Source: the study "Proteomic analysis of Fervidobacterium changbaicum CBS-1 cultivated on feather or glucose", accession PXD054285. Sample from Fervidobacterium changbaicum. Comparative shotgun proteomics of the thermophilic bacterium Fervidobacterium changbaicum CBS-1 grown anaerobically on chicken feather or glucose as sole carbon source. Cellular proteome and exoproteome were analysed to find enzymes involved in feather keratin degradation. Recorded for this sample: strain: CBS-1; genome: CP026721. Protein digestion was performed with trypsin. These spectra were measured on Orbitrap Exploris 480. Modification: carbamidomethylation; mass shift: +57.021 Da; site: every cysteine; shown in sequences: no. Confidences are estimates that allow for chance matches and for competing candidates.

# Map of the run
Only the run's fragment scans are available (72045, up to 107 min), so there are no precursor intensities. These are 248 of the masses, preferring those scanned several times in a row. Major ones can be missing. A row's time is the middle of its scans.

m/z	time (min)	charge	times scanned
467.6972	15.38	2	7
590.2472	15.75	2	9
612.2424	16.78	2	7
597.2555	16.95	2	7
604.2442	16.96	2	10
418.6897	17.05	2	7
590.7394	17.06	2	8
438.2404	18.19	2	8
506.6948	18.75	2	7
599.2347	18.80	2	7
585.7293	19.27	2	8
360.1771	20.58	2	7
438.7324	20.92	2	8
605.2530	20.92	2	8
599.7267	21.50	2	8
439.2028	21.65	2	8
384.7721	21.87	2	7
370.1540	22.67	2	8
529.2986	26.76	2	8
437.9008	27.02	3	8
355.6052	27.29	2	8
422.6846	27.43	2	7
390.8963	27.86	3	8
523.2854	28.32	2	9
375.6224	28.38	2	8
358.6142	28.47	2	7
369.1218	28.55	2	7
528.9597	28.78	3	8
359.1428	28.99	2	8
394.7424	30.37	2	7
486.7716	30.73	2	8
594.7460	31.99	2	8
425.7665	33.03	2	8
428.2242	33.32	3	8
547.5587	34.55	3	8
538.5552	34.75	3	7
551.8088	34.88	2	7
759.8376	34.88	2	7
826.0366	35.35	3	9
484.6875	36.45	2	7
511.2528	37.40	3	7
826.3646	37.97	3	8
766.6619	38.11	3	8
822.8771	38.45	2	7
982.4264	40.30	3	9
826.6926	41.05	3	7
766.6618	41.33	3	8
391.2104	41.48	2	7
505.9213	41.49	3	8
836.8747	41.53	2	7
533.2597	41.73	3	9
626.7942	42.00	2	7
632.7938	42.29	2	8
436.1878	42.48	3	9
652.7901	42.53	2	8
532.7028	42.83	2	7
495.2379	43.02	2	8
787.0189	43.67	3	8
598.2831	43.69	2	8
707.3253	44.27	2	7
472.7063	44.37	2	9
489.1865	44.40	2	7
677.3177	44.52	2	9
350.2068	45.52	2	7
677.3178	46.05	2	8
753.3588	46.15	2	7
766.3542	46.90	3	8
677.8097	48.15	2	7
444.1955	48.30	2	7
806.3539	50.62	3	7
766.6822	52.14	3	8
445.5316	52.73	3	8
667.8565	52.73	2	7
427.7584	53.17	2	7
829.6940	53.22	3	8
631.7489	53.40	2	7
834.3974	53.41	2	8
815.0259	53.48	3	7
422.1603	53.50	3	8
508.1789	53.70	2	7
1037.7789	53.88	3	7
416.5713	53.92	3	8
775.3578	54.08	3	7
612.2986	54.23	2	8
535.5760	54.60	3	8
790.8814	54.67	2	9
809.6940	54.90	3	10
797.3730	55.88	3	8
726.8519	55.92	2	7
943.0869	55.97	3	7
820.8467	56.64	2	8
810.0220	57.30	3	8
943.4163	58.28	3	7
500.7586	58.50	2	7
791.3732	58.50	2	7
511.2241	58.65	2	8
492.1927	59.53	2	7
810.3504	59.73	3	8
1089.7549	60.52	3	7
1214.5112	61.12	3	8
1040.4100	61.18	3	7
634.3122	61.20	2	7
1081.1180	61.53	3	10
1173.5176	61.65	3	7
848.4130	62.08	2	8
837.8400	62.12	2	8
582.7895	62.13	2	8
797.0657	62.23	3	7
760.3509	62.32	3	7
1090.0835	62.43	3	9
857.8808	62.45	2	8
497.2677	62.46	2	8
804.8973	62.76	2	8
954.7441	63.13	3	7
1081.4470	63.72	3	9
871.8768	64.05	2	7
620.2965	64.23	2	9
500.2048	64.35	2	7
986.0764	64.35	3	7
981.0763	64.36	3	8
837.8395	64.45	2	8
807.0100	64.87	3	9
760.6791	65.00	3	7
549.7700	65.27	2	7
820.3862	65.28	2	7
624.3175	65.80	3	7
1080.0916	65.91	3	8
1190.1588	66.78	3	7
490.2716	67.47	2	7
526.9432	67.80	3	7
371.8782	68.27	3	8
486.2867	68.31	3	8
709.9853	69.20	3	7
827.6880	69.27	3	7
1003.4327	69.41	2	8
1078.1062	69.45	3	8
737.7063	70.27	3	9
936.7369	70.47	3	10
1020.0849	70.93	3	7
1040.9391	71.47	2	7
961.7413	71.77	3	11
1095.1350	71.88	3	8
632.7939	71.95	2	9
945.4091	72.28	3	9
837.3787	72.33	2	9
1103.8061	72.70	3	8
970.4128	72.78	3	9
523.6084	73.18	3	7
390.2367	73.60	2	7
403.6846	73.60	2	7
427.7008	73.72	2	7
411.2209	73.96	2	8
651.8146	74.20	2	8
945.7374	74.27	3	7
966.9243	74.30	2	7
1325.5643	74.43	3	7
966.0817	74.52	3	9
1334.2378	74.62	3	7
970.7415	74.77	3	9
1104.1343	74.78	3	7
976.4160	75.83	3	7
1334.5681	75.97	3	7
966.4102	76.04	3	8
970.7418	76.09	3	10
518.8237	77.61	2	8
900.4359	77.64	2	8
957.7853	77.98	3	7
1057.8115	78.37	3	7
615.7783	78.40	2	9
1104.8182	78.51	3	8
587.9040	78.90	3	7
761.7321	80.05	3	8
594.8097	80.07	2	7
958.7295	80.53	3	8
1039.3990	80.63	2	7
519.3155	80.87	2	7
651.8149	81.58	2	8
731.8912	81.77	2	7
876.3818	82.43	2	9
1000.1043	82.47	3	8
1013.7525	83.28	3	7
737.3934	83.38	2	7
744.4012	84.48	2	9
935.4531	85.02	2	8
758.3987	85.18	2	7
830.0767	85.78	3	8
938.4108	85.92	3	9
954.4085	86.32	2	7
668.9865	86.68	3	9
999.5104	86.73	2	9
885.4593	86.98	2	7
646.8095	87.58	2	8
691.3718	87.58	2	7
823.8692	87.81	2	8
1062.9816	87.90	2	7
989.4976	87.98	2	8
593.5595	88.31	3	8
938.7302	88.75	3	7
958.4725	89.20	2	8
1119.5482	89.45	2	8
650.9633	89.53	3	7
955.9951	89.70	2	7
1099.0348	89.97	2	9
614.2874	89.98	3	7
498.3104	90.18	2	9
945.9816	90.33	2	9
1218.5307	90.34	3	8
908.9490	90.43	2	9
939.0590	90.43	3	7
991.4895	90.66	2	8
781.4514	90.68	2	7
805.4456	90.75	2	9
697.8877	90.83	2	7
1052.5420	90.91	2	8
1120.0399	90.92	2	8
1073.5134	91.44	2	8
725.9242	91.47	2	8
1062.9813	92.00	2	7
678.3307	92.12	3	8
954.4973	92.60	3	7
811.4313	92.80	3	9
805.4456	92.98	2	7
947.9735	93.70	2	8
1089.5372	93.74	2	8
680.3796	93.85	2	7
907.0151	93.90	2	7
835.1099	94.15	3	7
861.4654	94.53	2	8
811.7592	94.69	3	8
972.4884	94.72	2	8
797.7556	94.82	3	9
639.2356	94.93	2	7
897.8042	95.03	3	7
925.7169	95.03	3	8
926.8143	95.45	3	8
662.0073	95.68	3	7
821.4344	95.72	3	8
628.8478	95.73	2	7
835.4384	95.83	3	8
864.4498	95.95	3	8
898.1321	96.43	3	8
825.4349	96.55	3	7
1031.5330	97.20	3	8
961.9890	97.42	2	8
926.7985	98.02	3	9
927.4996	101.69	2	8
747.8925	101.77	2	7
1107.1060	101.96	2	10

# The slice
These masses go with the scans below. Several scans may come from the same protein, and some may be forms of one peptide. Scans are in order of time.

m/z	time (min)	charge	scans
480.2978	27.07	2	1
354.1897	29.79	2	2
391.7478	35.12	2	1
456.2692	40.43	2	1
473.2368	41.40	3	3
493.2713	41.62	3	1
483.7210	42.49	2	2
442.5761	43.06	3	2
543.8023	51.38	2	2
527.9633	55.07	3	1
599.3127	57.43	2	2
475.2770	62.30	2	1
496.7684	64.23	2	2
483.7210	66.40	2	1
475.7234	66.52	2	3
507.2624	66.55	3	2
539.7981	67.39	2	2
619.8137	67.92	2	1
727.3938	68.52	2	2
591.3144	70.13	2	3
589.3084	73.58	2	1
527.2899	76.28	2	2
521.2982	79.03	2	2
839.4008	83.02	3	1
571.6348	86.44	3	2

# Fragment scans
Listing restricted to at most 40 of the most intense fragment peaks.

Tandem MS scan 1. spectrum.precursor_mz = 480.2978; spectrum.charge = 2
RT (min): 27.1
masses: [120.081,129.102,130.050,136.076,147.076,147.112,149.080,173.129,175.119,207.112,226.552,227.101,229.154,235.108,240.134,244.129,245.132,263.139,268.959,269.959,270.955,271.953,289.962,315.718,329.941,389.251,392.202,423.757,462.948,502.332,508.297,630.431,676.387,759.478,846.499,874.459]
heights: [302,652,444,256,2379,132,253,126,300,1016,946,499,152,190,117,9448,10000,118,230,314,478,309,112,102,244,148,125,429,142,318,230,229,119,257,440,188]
Leading candidate: ISEKLTIR
How sure: 0.90
Lower-ranked matches: n/a
Protein: ABC transporter substrate-binding protein (CBS1_05560, A0ABX5QRY7)
Explained peaks:
173.129	a2+
175.119	y1+
315.718	y5++
389.251	y3+
423.757	y7++
502.332	y4+
630.431	y5+
759.478	y6+
846.499	y7+

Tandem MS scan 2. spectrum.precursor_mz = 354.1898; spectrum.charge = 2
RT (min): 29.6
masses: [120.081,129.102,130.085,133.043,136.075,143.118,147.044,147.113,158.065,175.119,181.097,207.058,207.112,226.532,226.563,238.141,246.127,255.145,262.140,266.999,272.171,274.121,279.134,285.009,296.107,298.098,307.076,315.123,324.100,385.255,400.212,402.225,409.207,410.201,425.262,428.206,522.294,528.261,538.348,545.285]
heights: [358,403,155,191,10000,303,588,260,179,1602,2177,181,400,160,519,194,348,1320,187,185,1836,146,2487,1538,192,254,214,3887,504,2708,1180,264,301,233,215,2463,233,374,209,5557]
Leading candidate: GGALFDK
How sure: 0.70
Lower-ranked matches: n/a
Protein: ABC transporter substrate-binding protein (CBS1_05560, A0ABX5QRY7), if the peptide is right
Explained peaks:
120.081	imm(F)
129.102	y1-H2O+
130.085	y1-NH3+
147.113	y1+
262.140	y2+
409.207	y3+
522.294	y4+

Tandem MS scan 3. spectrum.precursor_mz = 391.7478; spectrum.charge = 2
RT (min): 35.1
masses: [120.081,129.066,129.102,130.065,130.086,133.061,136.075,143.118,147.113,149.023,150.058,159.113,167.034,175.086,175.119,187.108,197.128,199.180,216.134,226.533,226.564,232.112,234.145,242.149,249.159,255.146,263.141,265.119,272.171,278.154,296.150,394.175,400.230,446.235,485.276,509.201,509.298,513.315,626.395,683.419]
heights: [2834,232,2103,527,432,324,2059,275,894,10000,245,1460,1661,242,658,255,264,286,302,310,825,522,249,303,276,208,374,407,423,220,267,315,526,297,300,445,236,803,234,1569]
Leading candidate: VGLIQPR
How sure: 0.99
Lower-ranked matches: n/a
Protein: ABC transporter substrate-binding protein (CBS1_05560, A0ABX5QRY7)
Explained peaks:
129.102	a2+
175.119	y1+
255.146	y2-NH3+
272.171	y2+
400.230	y3+
513.315	y4+
626.395	y5+
683.419	y6+

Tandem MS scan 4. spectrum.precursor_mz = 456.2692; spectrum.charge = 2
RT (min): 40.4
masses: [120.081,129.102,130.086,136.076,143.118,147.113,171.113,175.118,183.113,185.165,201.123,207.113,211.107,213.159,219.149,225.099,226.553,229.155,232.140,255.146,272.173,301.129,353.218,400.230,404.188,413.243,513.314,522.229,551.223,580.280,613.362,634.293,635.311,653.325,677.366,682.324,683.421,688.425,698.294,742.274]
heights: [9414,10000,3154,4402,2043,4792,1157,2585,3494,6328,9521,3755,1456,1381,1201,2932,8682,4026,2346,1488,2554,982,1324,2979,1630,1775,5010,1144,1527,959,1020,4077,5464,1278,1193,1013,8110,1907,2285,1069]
Compared with scan 3, this peptide measures about 129.04 Da heavier. Shared peaks include that scan's y1+, y2+, y3+, y4+ and y6+.
Leading candidate: EVGLIQPR
How sure: 0.99
Lower-ranked matches: n/a
Protein: ABC transporter substrate-binding protein (CBS1_05560, A0ABX5QRY7)
Explained peaks:
175.118	y1+
201.123	a2+
211.107	b2-H2O+
255.146	y2-NH3+
272.173	y2+
400.230	y3+
513.314	y4+
683.421	y6+

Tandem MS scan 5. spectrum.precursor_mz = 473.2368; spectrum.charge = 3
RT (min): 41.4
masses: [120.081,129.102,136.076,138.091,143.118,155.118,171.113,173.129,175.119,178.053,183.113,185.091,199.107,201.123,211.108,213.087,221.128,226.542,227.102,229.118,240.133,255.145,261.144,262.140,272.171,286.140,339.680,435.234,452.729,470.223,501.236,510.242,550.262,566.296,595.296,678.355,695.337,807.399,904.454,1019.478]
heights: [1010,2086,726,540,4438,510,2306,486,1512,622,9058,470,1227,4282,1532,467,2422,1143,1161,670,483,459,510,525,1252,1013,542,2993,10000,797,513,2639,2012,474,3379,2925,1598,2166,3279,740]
Leading candidate: EVGLDPEKDYPR
How sure: 0.99
Lower-ranked matches: n/a
Protein: ABC transporter substrate-binding protein (CBS1_05560, A0ABX5QRY7)
Explained peaks:
136.076	imm(Y)
143.118	GL-CO internal
171.113	GL internal
175.119	y1+
185.091	DP-CO internal
199.107	PE-CO internal
201.123	a2+
211.108	b2-H2O+
213.087	DP internal
227.102	PE internal
229.118	b2+
255.145	y2-NH3+
272.171	y2+
286.140	b3+
339.680	y5++
435.234	y3+
452.729	y7++
470.223	DPEK internal
501.236	y8-H2O++
510.242	y8++
550.262	y4+
595.296	y10++
678.355	y5+
807.399	y6+
904.454	y7+
1019.478	y8+

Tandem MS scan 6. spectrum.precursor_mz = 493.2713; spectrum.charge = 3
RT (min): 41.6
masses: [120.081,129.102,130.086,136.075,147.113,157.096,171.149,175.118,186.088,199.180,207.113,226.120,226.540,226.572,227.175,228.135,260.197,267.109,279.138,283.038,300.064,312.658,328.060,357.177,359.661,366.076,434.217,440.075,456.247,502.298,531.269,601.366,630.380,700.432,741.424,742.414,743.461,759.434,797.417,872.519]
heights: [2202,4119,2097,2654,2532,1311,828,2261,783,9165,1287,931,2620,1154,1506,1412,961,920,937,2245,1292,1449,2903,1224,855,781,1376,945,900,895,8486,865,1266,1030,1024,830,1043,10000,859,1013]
Leading candidate: HEKDPQIEQLLK
How sure: 0.90
Lower-ranked matches: n/a
Protein: ABC transporter substrate-binding protein (CBS1_05560, A0ABX5QRY7)
Explained peaks:
129.102	y1-H2O+
130.086	y1-NH3+
147.113	y1+
260.197	y2+
267.109	b2+
359.661	b6-NH3++
630.380	y5+
743.461	y6+

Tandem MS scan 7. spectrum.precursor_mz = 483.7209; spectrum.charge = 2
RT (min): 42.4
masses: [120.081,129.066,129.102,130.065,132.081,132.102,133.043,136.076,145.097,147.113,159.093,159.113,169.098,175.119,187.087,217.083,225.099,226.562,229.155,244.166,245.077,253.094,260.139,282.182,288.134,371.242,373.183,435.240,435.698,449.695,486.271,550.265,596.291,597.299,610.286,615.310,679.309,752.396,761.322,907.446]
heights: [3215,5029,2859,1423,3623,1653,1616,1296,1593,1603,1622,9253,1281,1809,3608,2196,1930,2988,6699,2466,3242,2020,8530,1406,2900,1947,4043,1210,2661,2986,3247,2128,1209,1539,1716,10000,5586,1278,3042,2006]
Leading candidate: TWEDLM(ox)R
How sure: 0.98
Lower-ranked matches: n/a
Protein: ABC transporter substrate-binding protein (CBS1_05560, A0ABX5QRY7)
Explained peaks:
159.093	imm(W)
175.119	y1+
260.139	a2+
288.134	b2+
371.242	y3-CH4SO+
435.240	y3+
486.271	y4-CH4SO+
550.265	y4+
615.310	y5-CH4SO+
679.309	y5+

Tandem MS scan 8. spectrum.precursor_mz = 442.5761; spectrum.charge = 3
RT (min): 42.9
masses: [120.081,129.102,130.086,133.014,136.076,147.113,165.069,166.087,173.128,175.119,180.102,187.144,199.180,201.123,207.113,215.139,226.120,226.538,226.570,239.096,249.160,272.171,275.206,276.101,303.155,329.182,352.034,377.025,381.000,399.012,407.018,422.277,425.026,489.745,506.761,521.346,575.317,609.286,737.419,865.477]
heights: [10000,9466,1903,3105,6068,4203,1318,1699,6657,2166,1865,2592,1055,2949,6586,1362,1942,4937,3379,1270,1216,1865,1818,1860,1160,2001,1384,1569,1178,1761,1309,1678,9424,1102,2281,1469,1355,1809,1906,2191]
Leading candidate: LSLM(ox)QSEVFKK
How sure: 0.99
Lower-ranked matches: n/a
Protein: ABC transporter substrate-binding protein (CBS1_05560, A0ABX5QRY7)
Explained peaks:
120.081	imm(F)
129.102	y1-H2O+
130.086	y1-NH3+
147.113	y1+
173.128	a2+
201.123	b2+
275.206	y2+
422.277	y3+
506.761	y8++
521.346	y4+
737.419	y6+
865.477	y7+

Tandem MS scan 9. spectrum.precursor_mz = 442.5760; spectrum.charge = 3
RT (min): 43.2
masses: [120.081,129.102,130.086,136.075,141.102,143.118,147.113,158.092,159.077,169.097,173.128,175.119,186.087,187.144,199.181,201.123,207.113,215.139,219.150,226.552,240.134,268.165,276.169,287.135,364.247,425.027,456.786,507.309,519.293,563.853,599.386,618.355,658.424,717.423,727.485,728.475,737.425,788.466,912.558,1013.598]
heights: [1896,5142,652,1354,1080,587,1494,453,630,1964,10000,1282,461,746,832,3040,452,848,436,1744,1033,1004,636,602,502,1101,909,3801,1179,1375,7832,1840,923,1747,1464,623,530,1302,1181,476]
The same precursor as scan 8 and at about the same time. Recurring here: scan 8's b2+, y1+ and y6+.
Leading candidate: LSLM(ox)QSEVFKK
How sure: 0.90
Lower-ranked matches: n/a
Protein: ABC transporter substrate-binding protein (CBS1_05560, A0ABX5QRY7)
Explained peaks:
120.081	imm(F)
129.102	y1-H2O+
130.086	y1-NH3+
147.113	y1+
173.128	a2+
201.123	b2+
737.425	y6+

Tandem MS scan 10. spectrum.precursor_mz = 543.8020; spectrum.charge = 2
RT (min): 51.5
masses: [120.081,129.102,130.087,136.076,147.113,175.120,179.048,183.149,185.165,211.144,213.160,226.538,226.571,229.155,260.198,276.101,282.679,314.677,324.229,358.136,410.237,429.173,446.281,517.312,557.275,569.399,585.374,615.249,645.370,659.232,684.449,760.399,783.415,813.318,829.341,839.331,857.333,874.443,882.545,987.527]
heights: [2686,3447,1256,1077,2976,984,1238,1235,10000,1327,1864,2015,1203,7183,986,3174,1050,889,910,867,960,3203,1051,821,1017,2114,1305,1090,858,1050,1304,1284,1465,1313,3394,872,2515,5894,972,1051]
Leading candidate: VINDQAWIK
How sure: 0.99
Lower-ranked matches: n/a
Protein: ABC transporter substrate-binding protein (CBS1_05560, A0ABX5QRY7)
Explained peaks:
129.102	y1-H2O+
130.087	y1-NH3+
147.113	y1+
185.165	a2+
213.160	b2+
260.198	y2+
314.677	y5-NH3++
358.136	NDQ internal
429.173	NDQA internal
446.281	y3+
517.312	y4+
645.370	y5+
760.399	y6+
874.443	y7+
987.527	y8+

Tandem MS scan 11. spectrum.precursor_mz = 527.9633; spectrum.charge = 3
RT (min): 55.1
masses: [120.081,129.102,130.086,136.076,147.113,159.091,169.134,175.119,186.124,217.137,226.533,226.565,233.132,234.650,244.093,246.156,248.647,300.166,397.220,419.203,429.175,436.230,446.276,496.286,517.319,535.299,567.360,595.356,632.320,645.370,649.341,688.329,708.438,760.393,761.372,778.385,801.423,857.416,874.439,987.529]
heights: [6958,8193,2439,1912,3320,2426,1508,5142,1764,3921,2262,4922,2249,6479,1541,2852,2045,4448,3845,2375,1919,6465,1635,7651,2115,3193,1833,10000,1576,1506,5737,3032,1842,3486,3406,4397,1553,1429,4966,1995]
Against scan 10, the neutral mass is about 495.28 Da heavier. Recurring here: that scan's y1+, y3+, y4+, y5+, y6+, y7+ and y8+. Moved by the same mass: that scan's b2+ to 708.438 (b7+ here).
Leading candidate: KGNPVVINDQAWIK
How sure: 0.99
Lower-ranked matches: n/a
Protein: ABC transporter substrate-binding protein (CBS1_05560, A0ABX5QRY7)
Explained peaks:
129.102	y1-H2O+
130.086	y1-NH3+
147.113	y1+
159.091	imm(W)
186.124	b2+
244.093	DQ internal
248.647	b5++
300.166	b3+
397.220	b4+
429.175	NDQA internal
446.276	y3+
496.286	b5+
517.319	y4+
567.360	a6+
595.356	b6+
645.370	y5+
708.438	b7+
760.393	y6+
857.416	y7-NH3+
874.439	y7+
987.529	y8+

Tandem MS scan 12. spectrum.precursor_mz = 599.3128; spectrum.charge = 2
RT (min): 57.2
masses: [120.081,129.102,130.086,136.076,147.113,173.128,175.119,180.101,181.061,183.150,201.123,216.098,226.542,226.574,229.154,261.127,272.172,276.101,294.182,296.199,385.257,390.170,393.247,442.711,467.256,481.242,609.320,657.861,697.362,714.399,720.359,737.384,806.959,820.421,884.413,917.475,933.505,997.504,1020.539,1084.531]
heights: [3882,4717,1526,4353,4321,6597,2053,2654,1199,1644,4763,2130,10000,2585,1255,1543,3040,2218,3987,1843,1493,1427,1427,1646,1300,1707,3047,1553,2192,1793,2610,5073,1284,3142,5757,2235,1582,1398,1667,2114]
Compared with scan 9, the neutral mass is about 128.10 Da lighter. Shared peaks include scan 9's b2+ and y1+. Shifted by that mass: scan 9's y6+ to 609.320 (y5+ here).
Leading candidate: LSLM(ox)QSEVFK
How sure: 0.99
Lower-ranked matches: n/a
Protein: ABC transporter substrate-binding protein (CBS1_05560, A0ABX5QRY7)
Explained peaks:
120.081	imm(F)
129.102	y1-H2O+
130.086	y1-NH3+
147.113	y1+
173.128	a2+
201.123	b2+
216.098	QS internal
261.127	LM(ox) internal
276.101	M(ox)Q internal
294.182	y2+
296.199	b3-H2O+
393.247	y3+
442.711	y7++
609.320	y5+
720.359	y6-NH3+
737.384	y6+
820.421	y7-CH4SO+
884.413	y7+
933.505	y8-CH4SO+
997.504	y8+
1020.539	y9-CH4SO+
1084.531	y9+

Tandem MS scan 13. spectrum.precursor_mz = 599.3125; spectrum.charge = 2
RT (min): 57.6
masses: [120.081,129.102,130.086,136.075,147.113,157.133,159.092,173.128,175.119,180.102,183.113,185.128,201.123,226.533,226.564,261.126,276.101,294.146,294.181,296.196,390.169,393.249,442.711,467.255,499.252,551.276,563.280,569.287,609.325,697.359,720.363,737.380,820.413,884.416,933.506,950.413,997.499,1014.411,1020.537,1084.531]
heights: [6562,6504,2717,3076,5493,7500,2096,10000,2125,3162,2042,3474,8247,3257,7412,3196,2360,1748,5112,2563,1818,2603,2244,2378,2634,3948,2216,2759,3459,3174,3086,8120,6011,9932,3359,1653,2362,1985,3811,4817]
Same precursor as scan 12 and at about the same time. Recurring here: scan 12's y2+, y3+, y5+, y6+, y7+, y7++, y8+ and y9+.
Leading candidate: LSLM(ox)QSEVFK
How sure: 0.99
Lower-ranked matches: n/a
Protein: ABC transporter substrate-binding protein (CBS1_05560, A0ABX5QRY7)
Explained peaks:
120.081	imm(F)
129.102	y1-H2O+
130.086	y1-NH3+
147.113	y1+
173.128	a2+
183.113	b2-H2O+
201.123	b2+
261.126	LM(ox) internal
276.101	M(ox)Q internal
294.181	y2+
296.196	b3-H2O+
393.249	y3+
442.711	y7++
467.255	y8-CH4SO++
499.252	y8++
609.325	y5+
737.380	y6+
820.413	y7-CH4SO+
884.416	y7+
933.506	y8-CH4SO+
997.499	y8+
1020.537	y9-CH4SO+
1084.531	y9+

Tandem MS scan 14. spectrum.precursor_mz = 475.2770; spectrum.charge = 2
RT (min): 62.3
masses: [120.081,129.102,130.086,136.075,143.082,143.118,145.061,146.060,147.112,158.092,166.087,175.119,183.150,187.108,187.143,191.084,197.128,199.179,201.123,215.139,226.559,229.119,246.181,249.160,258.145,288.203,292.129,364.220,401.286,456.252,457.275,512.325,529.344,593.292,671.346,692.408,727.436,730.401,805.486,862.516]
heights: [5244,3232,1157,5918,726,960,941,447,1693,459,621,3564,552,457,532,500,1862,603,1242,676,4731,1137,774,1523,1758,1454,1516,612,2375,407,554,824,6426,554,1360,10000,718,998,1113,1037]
Leading candidate: SGLYQILR
How sure: 0.99
Lower-ranked matches: n/a
Protein: ABC transporter substrate-binding protein (CBS1_05560, A0ABX5QRY7)
Explained peaks:
136.075	imm(Y)
145.061	b2+
158.092	y1-NH3+
175.119	y1+
258.145	b3+
288.203	y2+
292.129	YQ internal
401.286	y3+
529.344	y4+
692.408	y5+
805.486	y6+
862.516	y7+

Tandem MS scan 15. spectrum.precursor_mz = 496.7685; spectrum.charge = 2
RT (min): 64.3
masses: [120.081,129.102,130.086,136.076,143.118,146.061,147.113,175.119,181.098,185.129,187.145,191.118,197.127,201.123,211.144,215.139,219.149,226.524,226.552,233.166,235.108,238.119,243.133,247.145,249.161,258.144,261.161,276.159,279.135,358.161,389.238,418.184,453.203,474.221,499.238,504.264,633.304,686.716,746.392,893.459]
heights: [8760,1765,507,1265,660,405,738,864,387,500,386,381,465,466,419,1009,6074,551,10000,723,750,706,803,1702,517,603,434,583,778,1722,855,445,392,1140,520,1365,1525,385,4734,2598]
Leading candidate: VFLEDLEK
How sure: 0.99
Lower-ranked matches: n/a
Protein: ABC transporter substrate-binding protein (CBS1_05560, A0ABX5QRY7)
Explained peaks:
120.081	imm(F)
129.102	y1-H2O+
130.086	y1-NH3+
147.113	y1+
215.139	LE-CO internal
219.149	a2+
233.166	FL-CO internal
243.133	LE internal
247.145	b2+
258.144	y2-H2O+
261.161	FL internal
276.159	y2+
358.161	LED internal
389.238	y3+
504.264	y4+
633.304	y5+
746.392	y6+
893.459	y7+

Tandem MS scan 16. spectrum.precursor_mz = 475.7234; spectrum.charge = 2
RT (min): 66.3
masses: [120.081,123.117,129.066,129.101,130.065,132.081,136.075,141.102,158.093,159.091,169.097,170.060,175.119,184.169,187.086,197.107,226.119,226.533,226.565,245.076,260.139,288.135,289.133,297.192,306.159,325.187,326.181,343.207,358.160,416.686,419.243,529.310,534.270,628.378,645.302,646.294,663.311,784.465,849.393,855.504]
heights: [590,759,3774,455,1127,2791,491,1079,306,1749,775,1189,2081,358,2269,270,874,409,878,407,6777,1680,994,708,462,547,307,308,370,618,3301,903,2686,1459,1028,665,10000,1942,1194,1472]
Relative to scan 7, this peptide measures about 15.99 Da lighter. Shared peaks include that scan's b2+ and y1+. Shifted by that mass: that scan's y3+ to 419.243, y4+ to 534.270, y5+ to 663.311.
Leading candidate: TWEDLMR
How sure: 0.99
Lower-ranked matches: n/a
Protein: ABC transporter substrate-binding protein (CBS1_05560, A0ABX5QRY7)
Explained peaks:
158.093	y1-NH3+
159.091	imm(W)
175.119	y1+
245.076	ED internal
260.139	a2+
288.135	b2+
289.133	y2-NH3+
306.159	y2+
358.160	EDL internal
416.686	y6-NH3++
419.243	y3+
534.270	y4+
645.302	y5-H2O+
663.311	y5+
849.393	y6+

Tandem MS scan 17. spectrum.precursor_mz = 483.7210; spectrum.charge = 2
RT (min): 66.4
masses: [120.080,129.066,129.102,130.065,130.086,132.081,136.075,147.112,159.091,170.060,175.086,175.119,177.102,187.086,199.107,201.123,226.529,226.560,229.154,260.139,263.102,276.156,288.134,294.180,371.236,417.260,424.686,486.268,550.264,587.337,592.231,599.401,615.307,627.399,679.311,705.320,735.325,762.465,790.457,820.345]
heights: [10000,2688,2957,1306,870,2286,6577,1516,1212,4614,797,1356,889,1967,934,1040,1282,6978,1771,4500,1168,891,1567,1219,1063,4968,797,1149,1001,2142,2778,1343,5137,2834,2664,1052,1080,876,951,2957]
The same precursor as scan 7, but 24 min later. Shared peaks include that scan's b2+, y1+, y4+ and y5+.
Leading candidate: TWEDLM(ox)R
How sure: 0.90
Lower-ranked matches: n/a
Protein: ABC transporter substrate-binding protein (CBS1_05560, A0ABX5QRY7)
Explained peaks:
159.091	imm(W)
175.119	y1+
260.139	a2+
288.134	b2+
424.686	y6-NH3++
486.268	y4-CH4SO+
550.264	y4+
615.307	y5-CH4SO+
679.311	y5+

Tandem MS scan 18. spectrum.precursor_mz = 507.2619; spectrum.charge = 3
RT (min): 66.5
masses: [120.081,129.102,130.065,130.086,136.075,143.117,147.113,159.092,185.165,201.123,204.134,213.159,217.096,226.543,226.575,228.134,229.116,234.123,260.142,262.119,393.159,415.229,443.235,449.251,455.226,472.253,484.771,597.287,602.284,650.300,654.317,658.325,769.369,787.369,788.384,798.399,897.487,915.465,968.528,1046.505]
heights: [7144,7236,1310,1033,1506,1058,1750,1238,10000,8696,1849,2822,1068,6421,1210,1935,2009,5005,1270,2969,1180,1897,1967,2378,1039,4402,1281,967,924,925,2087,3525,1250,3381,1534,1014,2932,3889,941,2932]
Leading candidate: VLNFMKEWGPNGK
How sure: 0.99
Lower-ranked matches: n/a
Protein: ABC transporter substrate-binding protein (CBS1_05560, A0ABX5QRY7)
Explained peaks:
120.081	imm(F)
129.102	y1-H2O+
130.086	y1-NH3+
147.113	y1+
159.092	imm(W)
185.165	a2+
204.134	y2+
213.159	b2+
228.134	LN internal
234.123	NF-CO internal
260.142	MK internal
262.119	NF internal
393.159	NFM internal
415.229	y4+
455.226	y5-NH3+
472.253	y5+
597.287	y10++
654.317	y11++
658.325	y6+
769.369	y7-H2O+
787.369	y7+
915.465	y8+
1046.505	y9+

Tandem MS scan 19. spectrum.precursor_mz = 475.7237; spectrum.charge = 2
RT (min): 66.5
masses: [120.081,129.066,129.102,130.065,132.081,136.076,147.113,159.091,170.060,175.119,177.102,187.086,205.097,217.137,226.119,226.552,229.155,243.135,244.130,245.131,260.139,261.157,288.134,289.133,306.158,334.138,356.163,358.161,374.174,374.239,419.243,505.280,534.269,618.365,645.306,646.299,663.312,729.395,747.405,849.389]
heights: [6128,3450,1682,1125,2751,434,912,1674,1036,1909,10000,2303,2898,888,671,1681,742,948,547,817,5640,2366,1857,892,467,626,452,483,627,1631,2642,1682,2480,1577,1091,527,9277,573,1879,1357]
The same precursor as scan 16 and at about the same time. Recurring here: scan 16's b2+, y1+, y2+, y3+, y4+, y5+ and y6+.
Leading candidate: TWEDLMR
How sure: 0.99
Lower-ranked matches: n/a
Protein: ABC transporter substrate-binding protein (CBS1_05560, A0ABX5QRY7)
Explained peaks:
159.091	imm(W)
175.119	y1+
260.139	a2+
288.134	b2+
289.133	y2-NH3+
306.158	y2+
358.161	EDL internal
419.243	y3+
534.269	y4+
645.306	y5-H2O+
663.312	y5+
849.389	y6+
Further peaks fit a co-eluting peptide: GFELMLNK/2 at m/z 476.25, with y1+ 147.113, b2+ 205.097, y2+ 261.157, b3+ 334.138, y3+ 374.239, y4+ 505.280, y5+ 618.365, y6+ 747.405

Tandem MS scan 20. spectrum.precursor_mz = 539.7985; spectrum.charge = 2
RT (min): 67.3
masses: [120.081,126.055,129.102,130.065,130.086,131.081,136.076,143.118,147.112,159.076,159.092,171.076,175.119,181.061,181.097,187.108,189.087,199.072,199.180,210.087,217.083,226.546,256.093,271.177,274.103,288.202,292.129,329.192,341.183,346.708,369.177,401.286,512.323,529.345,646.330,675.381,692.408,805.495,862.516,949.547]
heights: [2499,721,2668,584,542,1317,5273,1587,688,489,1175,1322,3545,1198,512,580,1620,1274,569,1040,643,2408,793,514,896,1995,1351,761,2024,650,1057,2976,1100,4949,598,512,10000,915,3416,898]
Relative to scan 14, the neutral mass is about 129.04 Da heavier. Shared peaks include scan 14's y1+, y2+, y3+, y4+, y5+, y6+ and y7+. Moved by the same mass: that scan's b2+ to 274.103 (b3+ here).
Leading candidate: ESGLYQILR
How sure: 0.99
Lower-ranked matches: n/a
Protein: ABC transporter substrate-binding protein (CBS1_05560, A0ABX5QRY7)
Explained peaks:
136.076	imm(Y)
175.119	y1+
189.087	a2+
199.072	b2-H2O+
217.083	b2+
256.093	b3-H2O+
271.177	y2-NH3+
274.103	b3+
288.202	y2+
292.129	YQ internal
346.708	y5++
369.177	b4-H2O+
401.286	y3+
512.323	y4-NH3+
529.345	y4+
675.381	y5-NH3+
692.408	y5+
805.495	y6+
862.516	y7+
949.547	y8+

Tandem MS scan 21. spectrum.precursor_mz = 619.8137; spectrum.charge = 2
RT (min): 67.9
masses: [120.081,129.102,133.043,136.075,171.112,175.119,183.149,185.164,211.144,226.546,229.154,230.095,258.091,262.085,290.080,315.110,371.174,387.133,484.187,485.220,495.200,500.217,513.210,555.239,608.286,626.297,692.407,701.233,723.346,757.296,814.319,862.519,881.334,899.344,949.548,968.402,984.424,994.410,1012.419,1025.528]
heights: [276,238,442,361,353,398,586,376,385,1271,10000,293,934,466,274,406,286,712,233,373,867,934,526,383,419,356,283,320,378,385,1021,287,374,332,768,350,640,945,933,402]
Compared with scan 20, the neutral mass is about 160.03 Da heavier. Shared peaks include scan 20's y1+, y5+, y7+ and y8+.
Leading candidate: CESGLYQILR
How sure: 0.65
Lower-ranked matches: n/a
Protein: ABC transporter substrate-binding protein (CBS1_05560, A0ABX5QRY7), if the peptide is right
Explained peaks:
133.043	a1+
136.075	imm(Y)
175.119	y1+
262.085	a2+
290.080	b2+
692.407	y5+
862.519	y7+
949.548	y8+

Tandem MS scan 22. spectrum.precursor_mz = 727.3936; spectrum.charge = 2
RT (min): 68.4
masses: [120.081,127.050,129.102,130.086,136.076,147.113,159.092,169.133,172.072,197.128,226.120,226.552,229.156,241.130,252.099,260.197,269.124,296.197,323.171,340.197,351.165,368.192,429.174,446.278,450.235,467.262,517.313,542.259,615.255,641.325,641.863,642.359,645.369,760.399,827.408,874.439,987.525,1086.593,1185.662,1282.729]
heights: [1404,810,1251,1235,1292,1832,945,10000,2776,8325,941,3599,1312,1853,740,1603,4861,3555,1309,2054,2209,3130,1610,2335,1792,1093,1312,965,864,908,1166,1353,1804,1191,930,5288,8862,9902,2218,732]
Relative to scan 11, the neutral mass is about 128.10 Da lighter. Shared peaks include that scan's y1+, y3+, y4+, y5+, y6+, y7+ and y8+. Moved by the same mass: scan 11's b3+ to 172.072 (b2+ here), b4+ to 269.124 (b3+ here), b5+ to 368.192 (b4+ here), b6+ to 467.262 (b5+ here).
Leading candidate: GNPVVINDQAWIK
How sure: 0.99
Lower-ranked matches: n/a
Protein: ABC transporter substrate-binding protein (CBS1_05560, A0ABX5QRY7)
Explained peaks:
129.102	y1-H2O+
130.086	y1-NH3+
147.113	y1+
159.092	imm(W)
169.133	PV-CO internal
172.072	b2+
197.128	PV internal
241.130	a3+
252.099	b3-NH3+
260.197	y2+
269.124	b3+
296.197	PVV internal
340.197	a4+
351.165	b4-NH3+
368.192	b4+
429.174	NDQA internal
446.278	y3+
450.235	b5-NH3+
467.262	b5+
517.313	y4+
641.863	y11++
642.359	y11++ M+1
645.369	y5+
760.399	y6+
874.439	y7+
987.525	y8+
1086.593	y9+
1185.662	y10+
1282.729	y11+

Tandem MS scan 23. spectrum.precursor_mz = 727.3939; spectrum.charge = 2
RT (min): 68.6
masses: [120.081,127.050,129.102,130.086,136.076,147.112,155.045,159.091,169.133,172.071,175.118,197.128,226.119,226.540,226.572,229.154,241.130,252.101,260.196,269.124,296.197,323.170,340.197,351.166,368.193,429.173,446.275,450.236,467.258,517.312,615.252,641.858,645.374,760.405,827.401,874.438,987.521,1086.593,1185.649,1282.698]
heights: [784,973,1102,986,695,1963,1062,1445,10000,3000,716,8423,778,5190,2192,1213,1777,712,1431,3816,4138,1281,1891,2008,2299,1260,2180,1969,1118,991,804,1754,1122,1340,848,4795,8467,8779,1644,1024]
The same precursor as scan 22 and at about the same time. Shared peaks include that scan's y4+, y5+, y6+, y7+, y8+, y9+, y10+ and y11++.
Leading candidate: GNPVVINDQAWIK
How sure: 0.99
Lower-ranked matches: n/a
Protein: ABC transporter substrate-binding protein (CBS1_05560, A0ABX5QRY7)
Explained peaks:
129.102	y1-H2O+
130.086	y1-NH3+
147.112	y1+
155.045	b2-NH3+
159.091	imm(W)
169.133	PV-CO internal
172.071	b2+
197.128	PV internal
241.130	a3+
252.101	b3-NH3+
260.196	y2+
269.124	b3+
296.197	PVV internal
340.197	a4+
351.166	b4-NH3+
368.193	b4+
429.173	NDQA internal
446.275	y3+
450.236	b5-NH3+
467.258	b5+
517.312	y4+
641.858	y11++
645.374	y5+
760.405	y6+
874.438	y7+
987.521	y8+
1086.593	y9+
1185.649	y10+
1282.698	y11+

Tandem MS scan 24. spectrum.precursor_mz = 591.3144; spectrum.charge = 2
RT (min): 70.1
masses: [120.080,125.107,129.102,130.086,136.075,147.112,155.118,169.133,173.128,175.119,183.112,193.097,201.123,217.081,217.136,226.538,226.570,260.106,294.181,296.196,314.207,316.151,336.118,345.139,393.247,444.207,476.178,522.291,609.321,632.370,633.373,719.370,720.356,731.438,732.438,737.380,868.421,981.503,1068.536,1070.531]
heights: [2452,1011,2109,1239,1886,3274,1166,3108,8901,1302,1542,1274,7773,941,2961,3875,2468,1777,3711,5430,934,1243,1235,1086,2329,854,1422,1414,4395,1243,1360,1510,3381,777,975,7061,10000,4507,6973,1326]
Relative to scan 13, the neutral mass is about 16.00 Da lighter. The peaks in common include that scan's b2+, y1+, y2+, y3+, y5+ and y6+. Moved by the same mass: that scan's y7+ to 868.421, y8+ to 981.503, y9+ to 1068.536.
Leading candidate: LSLMQSEVFK
How sure: 0.99
Lower-ranked matches: n/a
Protein: ABC transporter substrate-binding protein (CBS1_05560, A0ABX5QRY7)
Explained peaks:
120.080	imm(F)
129.102	y1-H2O+
130.086	y1-NH3+
147.112	y1+
173.128	a2+
183.112	b2-H2O+
201.123	b2+
217.081	SE internal
260.106	MQ internal
294.181	y2+
296.196	b3-H2O+
314.207	b3+
316.151	SEV internal
345.139	QSE internal
393.247	y3+
444.207	QSEV internal
476.178	MQSE internal
522.291	y4+
609.321	y5+
719.370	y6-H2O+
720.356	y6-NH3+
737.380	y6+
868.421	y7+
981.503	y8+
1068.536	y9+

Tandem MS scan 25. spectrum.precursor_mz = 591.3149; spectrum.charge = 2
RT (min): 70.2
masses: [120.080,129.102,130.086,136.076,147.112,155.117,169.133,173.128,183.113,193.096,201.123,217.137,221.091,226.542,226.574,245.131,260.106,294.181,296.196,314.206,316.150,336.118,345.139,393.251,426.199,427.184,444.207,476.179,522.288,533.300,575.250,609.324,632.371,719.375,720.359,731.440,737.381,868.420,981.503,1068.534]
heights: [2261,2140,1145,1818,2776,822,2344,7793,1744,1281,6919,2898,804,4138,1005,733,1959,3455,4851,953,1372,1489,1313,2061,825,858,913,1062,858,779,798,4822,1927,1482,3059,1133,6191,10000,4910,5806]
The same precursor as scan 24 and at about the same time. The peaks in common include that scan's y2+, y3+, y4+, y5+, y6+, y7+, y8+ and y9+.
Leading candidate: LSLMQSEVFK
How sure: 0.99
Lower-ranked matches: n/a
Protein: ABC transporter substrate-binding protein (CBS1_05560, A0ABX5QRY7)
Explained peaks:
120.080	imm(F)
129.102	y1-H2O+
130.086	y1-NH3+
147.112	y1+
173.128	a2+
183.113	b2-H2O+
201.123	b2+
217.137	LM-CO internal
245.131	LM internal
260.106	MQ internal
294.181	y2+
296.196	b3-H2O+
314.206	b3+
316.150	SEV internal
345.139	QSE internal
393.251	y3+
426.199	y7-NH3++
444.207	QSEV internal
476.179	MQSE internal
522.288	y4+
609.324	y5+
719.375	y6-H2O+
720.359	y6-NH3+
737.381	y6+
868.420	y7+
981.503	y8+
1068.534	y9+
Further peaks fit a co-eluting peptide: GYDLVVLSTGR/2 at m/z 590.32, with b2+ 221.091, b3+ 336.118, y5+ 533.300, y6+ 632.371, y7+ 731.440

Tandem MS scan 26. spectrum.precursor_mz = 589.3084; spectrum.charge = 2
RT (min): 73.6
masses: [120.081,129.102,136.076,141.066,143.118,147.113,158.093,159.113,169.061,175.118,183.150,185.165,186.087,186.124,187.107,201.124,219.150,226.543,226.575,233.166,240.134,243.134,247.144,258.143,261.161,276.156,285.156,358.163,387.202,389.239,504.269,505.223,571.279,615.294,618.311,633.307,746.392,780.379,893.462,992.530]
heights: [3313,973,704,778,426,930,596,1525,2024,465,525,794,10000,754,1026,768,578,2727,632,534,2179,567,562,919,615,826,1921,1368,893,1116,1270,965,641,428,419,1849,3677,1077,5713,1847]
Relative to scan 15, this peptide measures about 185.08 Da heavier. Recurring here: scan 15's y1+, y2+, y3+, y4+, y5+, y6+ and y7+.
Leading candidate: ANVFLEDLEK
How sure: 0.99
Lower-ranked matches: n/a
Protein: ABC transporter substrate-binding protein (CBS1_05560, A0ABX5QRY7)
Explained peaks:
120.081	imm(F)
129.102	y1-H2O+
147.113	y1+
158.093	a2+
169.061	b2-NH3+
186.087	b2+
219.150	VF-CO internal
233.166	FL-CO internal
243.134	LE internal
247.144	VF internal
258.143	y2-H2O+
261.161	FL internal
276.156	y2+
285.156	b3+
358.163	LED internal
389.239	y3+
504.269	y4+
615.294	y5-H2O+
633.307	y5+
746.392	y6+
893.462	y7+
992.530	y8+

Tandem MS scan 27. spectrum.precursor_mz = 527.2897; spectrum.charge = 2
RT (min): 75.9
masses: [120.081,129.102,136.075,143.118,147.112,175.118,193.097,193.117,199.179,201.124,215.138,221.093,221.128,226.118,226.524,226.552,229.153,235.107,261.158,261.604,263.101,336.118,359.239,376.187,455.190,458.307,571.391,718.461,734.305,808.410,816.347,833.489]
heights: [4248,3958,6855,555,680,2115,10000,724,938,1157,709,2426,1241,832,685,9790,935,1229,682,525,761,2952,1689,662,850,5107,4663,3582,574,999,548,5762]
Leading candidate: GYDFIVIAR
How sure: 0.99
Lower-ranked matches: n/a
Protein: Ribonuclease P protein component (rnpA, A0ABX5QRB8)
Explained peaks:
120.081	imm(F)
136.075	imm(Y)
175.118	y1+
193.097	a2+
221.093	b2+
235.107	DF-CO internal
261.158	FI internal
263.101	DF internal
336.118	b3+
359.239	y3+
376.187	DFI internal
458.307	y4+
571.391	y5+
718.461	y6+
833.489	y7+

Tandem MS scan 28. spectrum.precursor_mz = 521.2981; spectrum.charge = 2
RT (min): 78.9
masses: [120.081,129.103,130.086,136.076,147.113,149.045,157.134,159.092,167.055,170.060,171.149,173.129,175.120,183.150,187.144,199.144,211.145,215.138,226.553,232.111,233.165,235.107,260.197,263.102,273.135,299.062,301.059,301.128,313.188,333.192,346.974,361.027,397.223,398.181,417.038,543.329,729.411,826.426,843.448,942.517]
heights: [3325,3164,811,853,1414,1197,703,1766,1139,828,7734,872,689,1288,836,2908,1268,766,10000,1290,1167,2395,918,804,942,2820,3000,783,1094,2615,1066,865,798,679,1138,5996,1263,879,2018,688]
Leading candidate: VVNWPIWK
How sure: 0.99
Lower-ranked matches: n/a
Protein: ABC transporter substrate-binding protein (CBS1_05560, A0ABX5QRY7)
Explained peaks:
129.103	y1-H2O+
130.086	y1-NH3+
147.113	y1+
159.092	imm(W)
171.149	a2+
199.144	b2+
313.188	b3+
333.192	y2+
397.223	WPI internal
398.181	NWP internal
543.329	y4+
729.411	y5+
826.426	y6-NH3+
843.448	y6+
942.517	y7+

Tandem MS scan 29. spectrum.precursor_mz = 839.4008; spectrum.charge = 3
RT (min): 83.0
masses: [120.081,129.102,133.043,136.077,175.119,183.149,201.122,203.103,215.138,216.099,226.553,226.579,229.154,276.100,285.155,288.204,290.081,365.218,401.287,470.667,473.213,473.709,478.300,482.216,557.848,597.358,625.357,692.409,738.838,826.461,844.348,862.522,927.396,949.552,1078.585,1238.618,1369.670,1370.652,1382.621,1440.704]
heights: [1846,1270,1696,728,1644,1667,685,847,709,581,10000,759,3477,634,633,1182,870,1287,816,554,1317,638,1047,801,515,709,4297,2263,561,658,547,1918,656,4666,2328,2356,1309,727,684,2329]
Against scan 20, this peptide measures about 1437.60 Da heavier. The peaks in common include that scan's y1+, y2+, y3+, y5+, y7+ and y8+.
Leading candidate: EFNKDNNTIAMCESGLYQILR
How sure: 0.99
Lower-ranked matches: n/a
Protein: ABC transporter substrate-binding protein (CBS1_05560, A0ABX5QRY7)
Explained peaks:
120.081	imm(F)
133.043	imm(C(cam))
136.077	imm(Y)
175.119	y1+
215.138	TI internal
216.099	NT internal
288.204	y2+
290.081	CE internal
401.287	y3+
473.213	b8-H2O++
482.216	b8++
692.409	y5+
844.348	b7-H2O+
862.522	y7+
949.552	y8+
1078.585	y9+
1238.618	y10+
1369.670	y11+
1440.704	y12+

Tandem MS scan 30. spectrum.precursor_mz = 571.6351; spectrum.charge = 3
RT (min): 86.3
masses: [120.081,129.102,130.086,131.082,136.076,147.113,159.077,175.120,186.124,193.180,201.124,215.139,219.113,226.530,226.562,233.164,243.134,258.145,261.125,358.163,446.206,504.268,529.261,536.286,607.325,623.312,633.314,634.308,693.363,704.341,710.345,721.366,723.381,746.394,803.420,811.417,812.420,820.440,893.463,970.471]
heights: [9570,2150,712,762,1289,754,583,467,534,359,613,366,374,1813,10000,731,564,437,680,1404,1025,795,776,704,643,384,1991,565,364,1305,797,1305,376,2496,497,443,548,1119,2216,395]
Against scan 26, the neutral mass is about 535.28 Da heavier. Shared peaks include scan 26's y1+, y4+, y5+, y6+ and y7+. Shifted by that mass: scan 26's b2+ to 721.366 (b6+ here), b3+ to 820.440 (b7+ here).
Leading candidate: KFPYANVFLEDLEK
How sure: 0.99
Lower-ranked matches: n/a
Protein: ABC transporter substrate-binding protein (CBS1_05560, A0ABX5QRY7)
Explained peaks:
120.081	imm(F)
129.102	y1-H2O+
130.086	y1-NH3+
136.076	imm(Y)
147.113	y1+
215.139	LE-CO internal
243.134	LE internal
258.145	y2-H2O+
261.125	PY internal
358.163	LED internal
446.206	PYAN internal
504.268	y4+
536.286	b4+
607.325	b5+
633.314	y5+
704.341	b6-NH3+
721.366	b6+
746.394	y6+
820.440	b7+
893.463	y7+

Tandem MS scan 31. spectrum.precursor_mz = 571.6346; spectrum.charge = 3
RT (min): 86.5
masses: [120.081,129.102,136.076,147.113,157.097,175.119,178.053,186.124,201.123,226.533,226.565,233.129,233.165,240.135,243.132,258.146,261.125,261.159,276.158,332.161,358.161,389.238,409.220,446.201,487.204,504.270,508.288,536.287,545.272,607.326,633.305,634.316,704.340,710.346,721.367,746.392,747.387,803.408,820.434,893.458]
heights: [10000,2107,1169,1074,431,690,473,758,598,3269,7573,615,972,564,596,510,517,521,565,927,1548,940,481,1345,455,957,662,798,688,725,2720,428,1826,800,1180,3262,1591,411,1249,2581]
The same precursor as scan 30 and at about the same time. Recurring here: that scan's b5+, b6+, b7+, y1+, y4+, y5+, y6+ and y7+.
Leading candidate: KFPYANVFLEDLEK
How sure: 0.99
Lower-ranked matches: n/a
Protein: ABC transporter substrate-binding protein (CBS1_05560, A0ABX5QRY7)
Explained peaks:
120.081	imm(F)
129.102	y1-H2O+
136.076	imm(Y)
147.113	y1+
233.129	PY-CO internal
233.165	FL-CO internal
243.132	LE internal
258.146	y2-H2O+
261.125	PY internal
261.159	FL internal
276.158	y2+
332.161	PYA internal
358.161	LED internal
389.238	y3+
446.201	PYAN internal
487.204	EDLE internal
504.270	y4+
508.288	a4+
536.287	b4+
545.272	y9-NH3++
607.326	b5+
633.305	y5+
704.340	b6-NH3+
721.367	b6+
746.392	y6+
803.408	b7-NH3+
820.434	b7+
893.458	y7+

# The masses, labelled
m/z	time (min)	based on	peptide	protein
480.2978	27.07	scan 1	ISEKLTIR	ABC transporter substrate-binding protein (A0ABX5QRY7)
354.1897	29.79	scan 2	GGALFDK (uncertain)	ABC transporter substrate-binding protein (A0ABX5QRY7), if the peptide is right
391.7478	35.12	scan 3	VGLIQPR	ABC transporter substrate-binding protein (A0ABX5QRY7)
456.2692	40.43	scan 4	EVGLIQPR	ABC transporter substrate-binding protein (A0ABX5QRY7)
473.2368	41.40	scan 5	EVGLDPEKDYPR	ABC transporter substrate-binding protein (A0ABX5QRY7)
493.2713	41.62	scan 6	HEKDPQIEQLLK	ABC transporter substrate-binding protein (A0ABX5QRY7)
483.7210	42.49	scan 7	TWEDLM(ox)R	ABC transporter substrate-binding protein (A0ABX5QRY7)
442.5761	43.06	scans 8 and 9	LSLM(ox)QSEVFKK	ABC transporter substrate-binding protein (A0ABX5QRY7)
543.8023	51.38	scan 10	VINDQAWIK	ABC transporter substrate-binding protein (A0ABX5QRY7)
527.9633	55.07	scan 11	KGNPVVINDQAWIK	ABC transporter substrate-binding protein (A0ABX5QRY7)
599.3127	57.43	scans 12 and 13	LSLM(ox)QSEVFK	ABC transporter substrate-binding protein (A0ABX5QRY7)
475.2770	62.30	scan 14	SGLYQILR	ABC transporter substrate-binding protein (A0ABX5QRY7)
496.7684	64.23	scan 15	VFLEDLEK	ABC transporter substrate-binding protein (A0ABX5QRY7)
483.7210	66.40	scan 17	TWEDLM(ox)R	ABC transporter substrate-binding protein (A0ABX5QRY7)
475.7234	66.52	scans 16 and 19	TWEDLMR	ABC transporter substrate-binding protein (A0ABX5QRY7)
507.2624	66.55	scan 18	VLNFMKEWGPNGK	ABC transporter substrate-binding protein (A0ABX5QRY7)
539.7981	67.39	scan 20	ESGLYQILR	ABC transporter substrate-binding protein (A0ABX5QRY7)
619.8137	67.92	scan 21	CESGLYQILR (uncertain)	ABC transporter substrate-binding protein (A0ABX5QRY7), if the peptide is right
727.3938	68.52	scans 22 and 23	GNPVVINDQAWIK	ABC transporter substrate-binding protein (A0ABX5QRY7)
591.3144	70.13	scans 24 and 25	LSLMQSEVFK	ABC transporter substrate-binding protein (A0ABX5QRY7)
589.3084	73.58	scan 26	ANVFLEDLEK	ABC transporter substrate-binding protein (A0ABX5QRY7)
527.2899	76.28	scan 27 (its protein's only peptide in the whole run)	GYDFIVIAR	rnpA (rests on one peptide)
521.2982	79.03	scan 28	VVNWPIWK	ABC transporter substrate-binding protein (A0ABX5QRY7)
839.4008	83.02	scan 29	EFNKDNNTIAMCESGLYQILR	ABC transporter substrate-binding protein (A0ABX5QRY7)
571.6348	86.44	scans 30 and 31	KFPYANVFLEDLEK	ABC transporter substrate-binding protein (A0ABX5QRY7)

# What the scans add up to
- Scans 1, 3, 4, 5, 6, 7, 8, 9, 10, 11, 12, 13, 14, 15, 16, 17, 18, 19, 20, 22, 23, 24, 25, 26, 28, 29, 30 and 31: 19 peptides of ABC transporter substrate-binding protein (CBS1_05560, A0ABX5QRY7). These scans cover residues 152-178, 214-240, 253-273, 289-296, 342-373 and 380-391 of its 421 residues. Scans 2 and 21 may belong here too.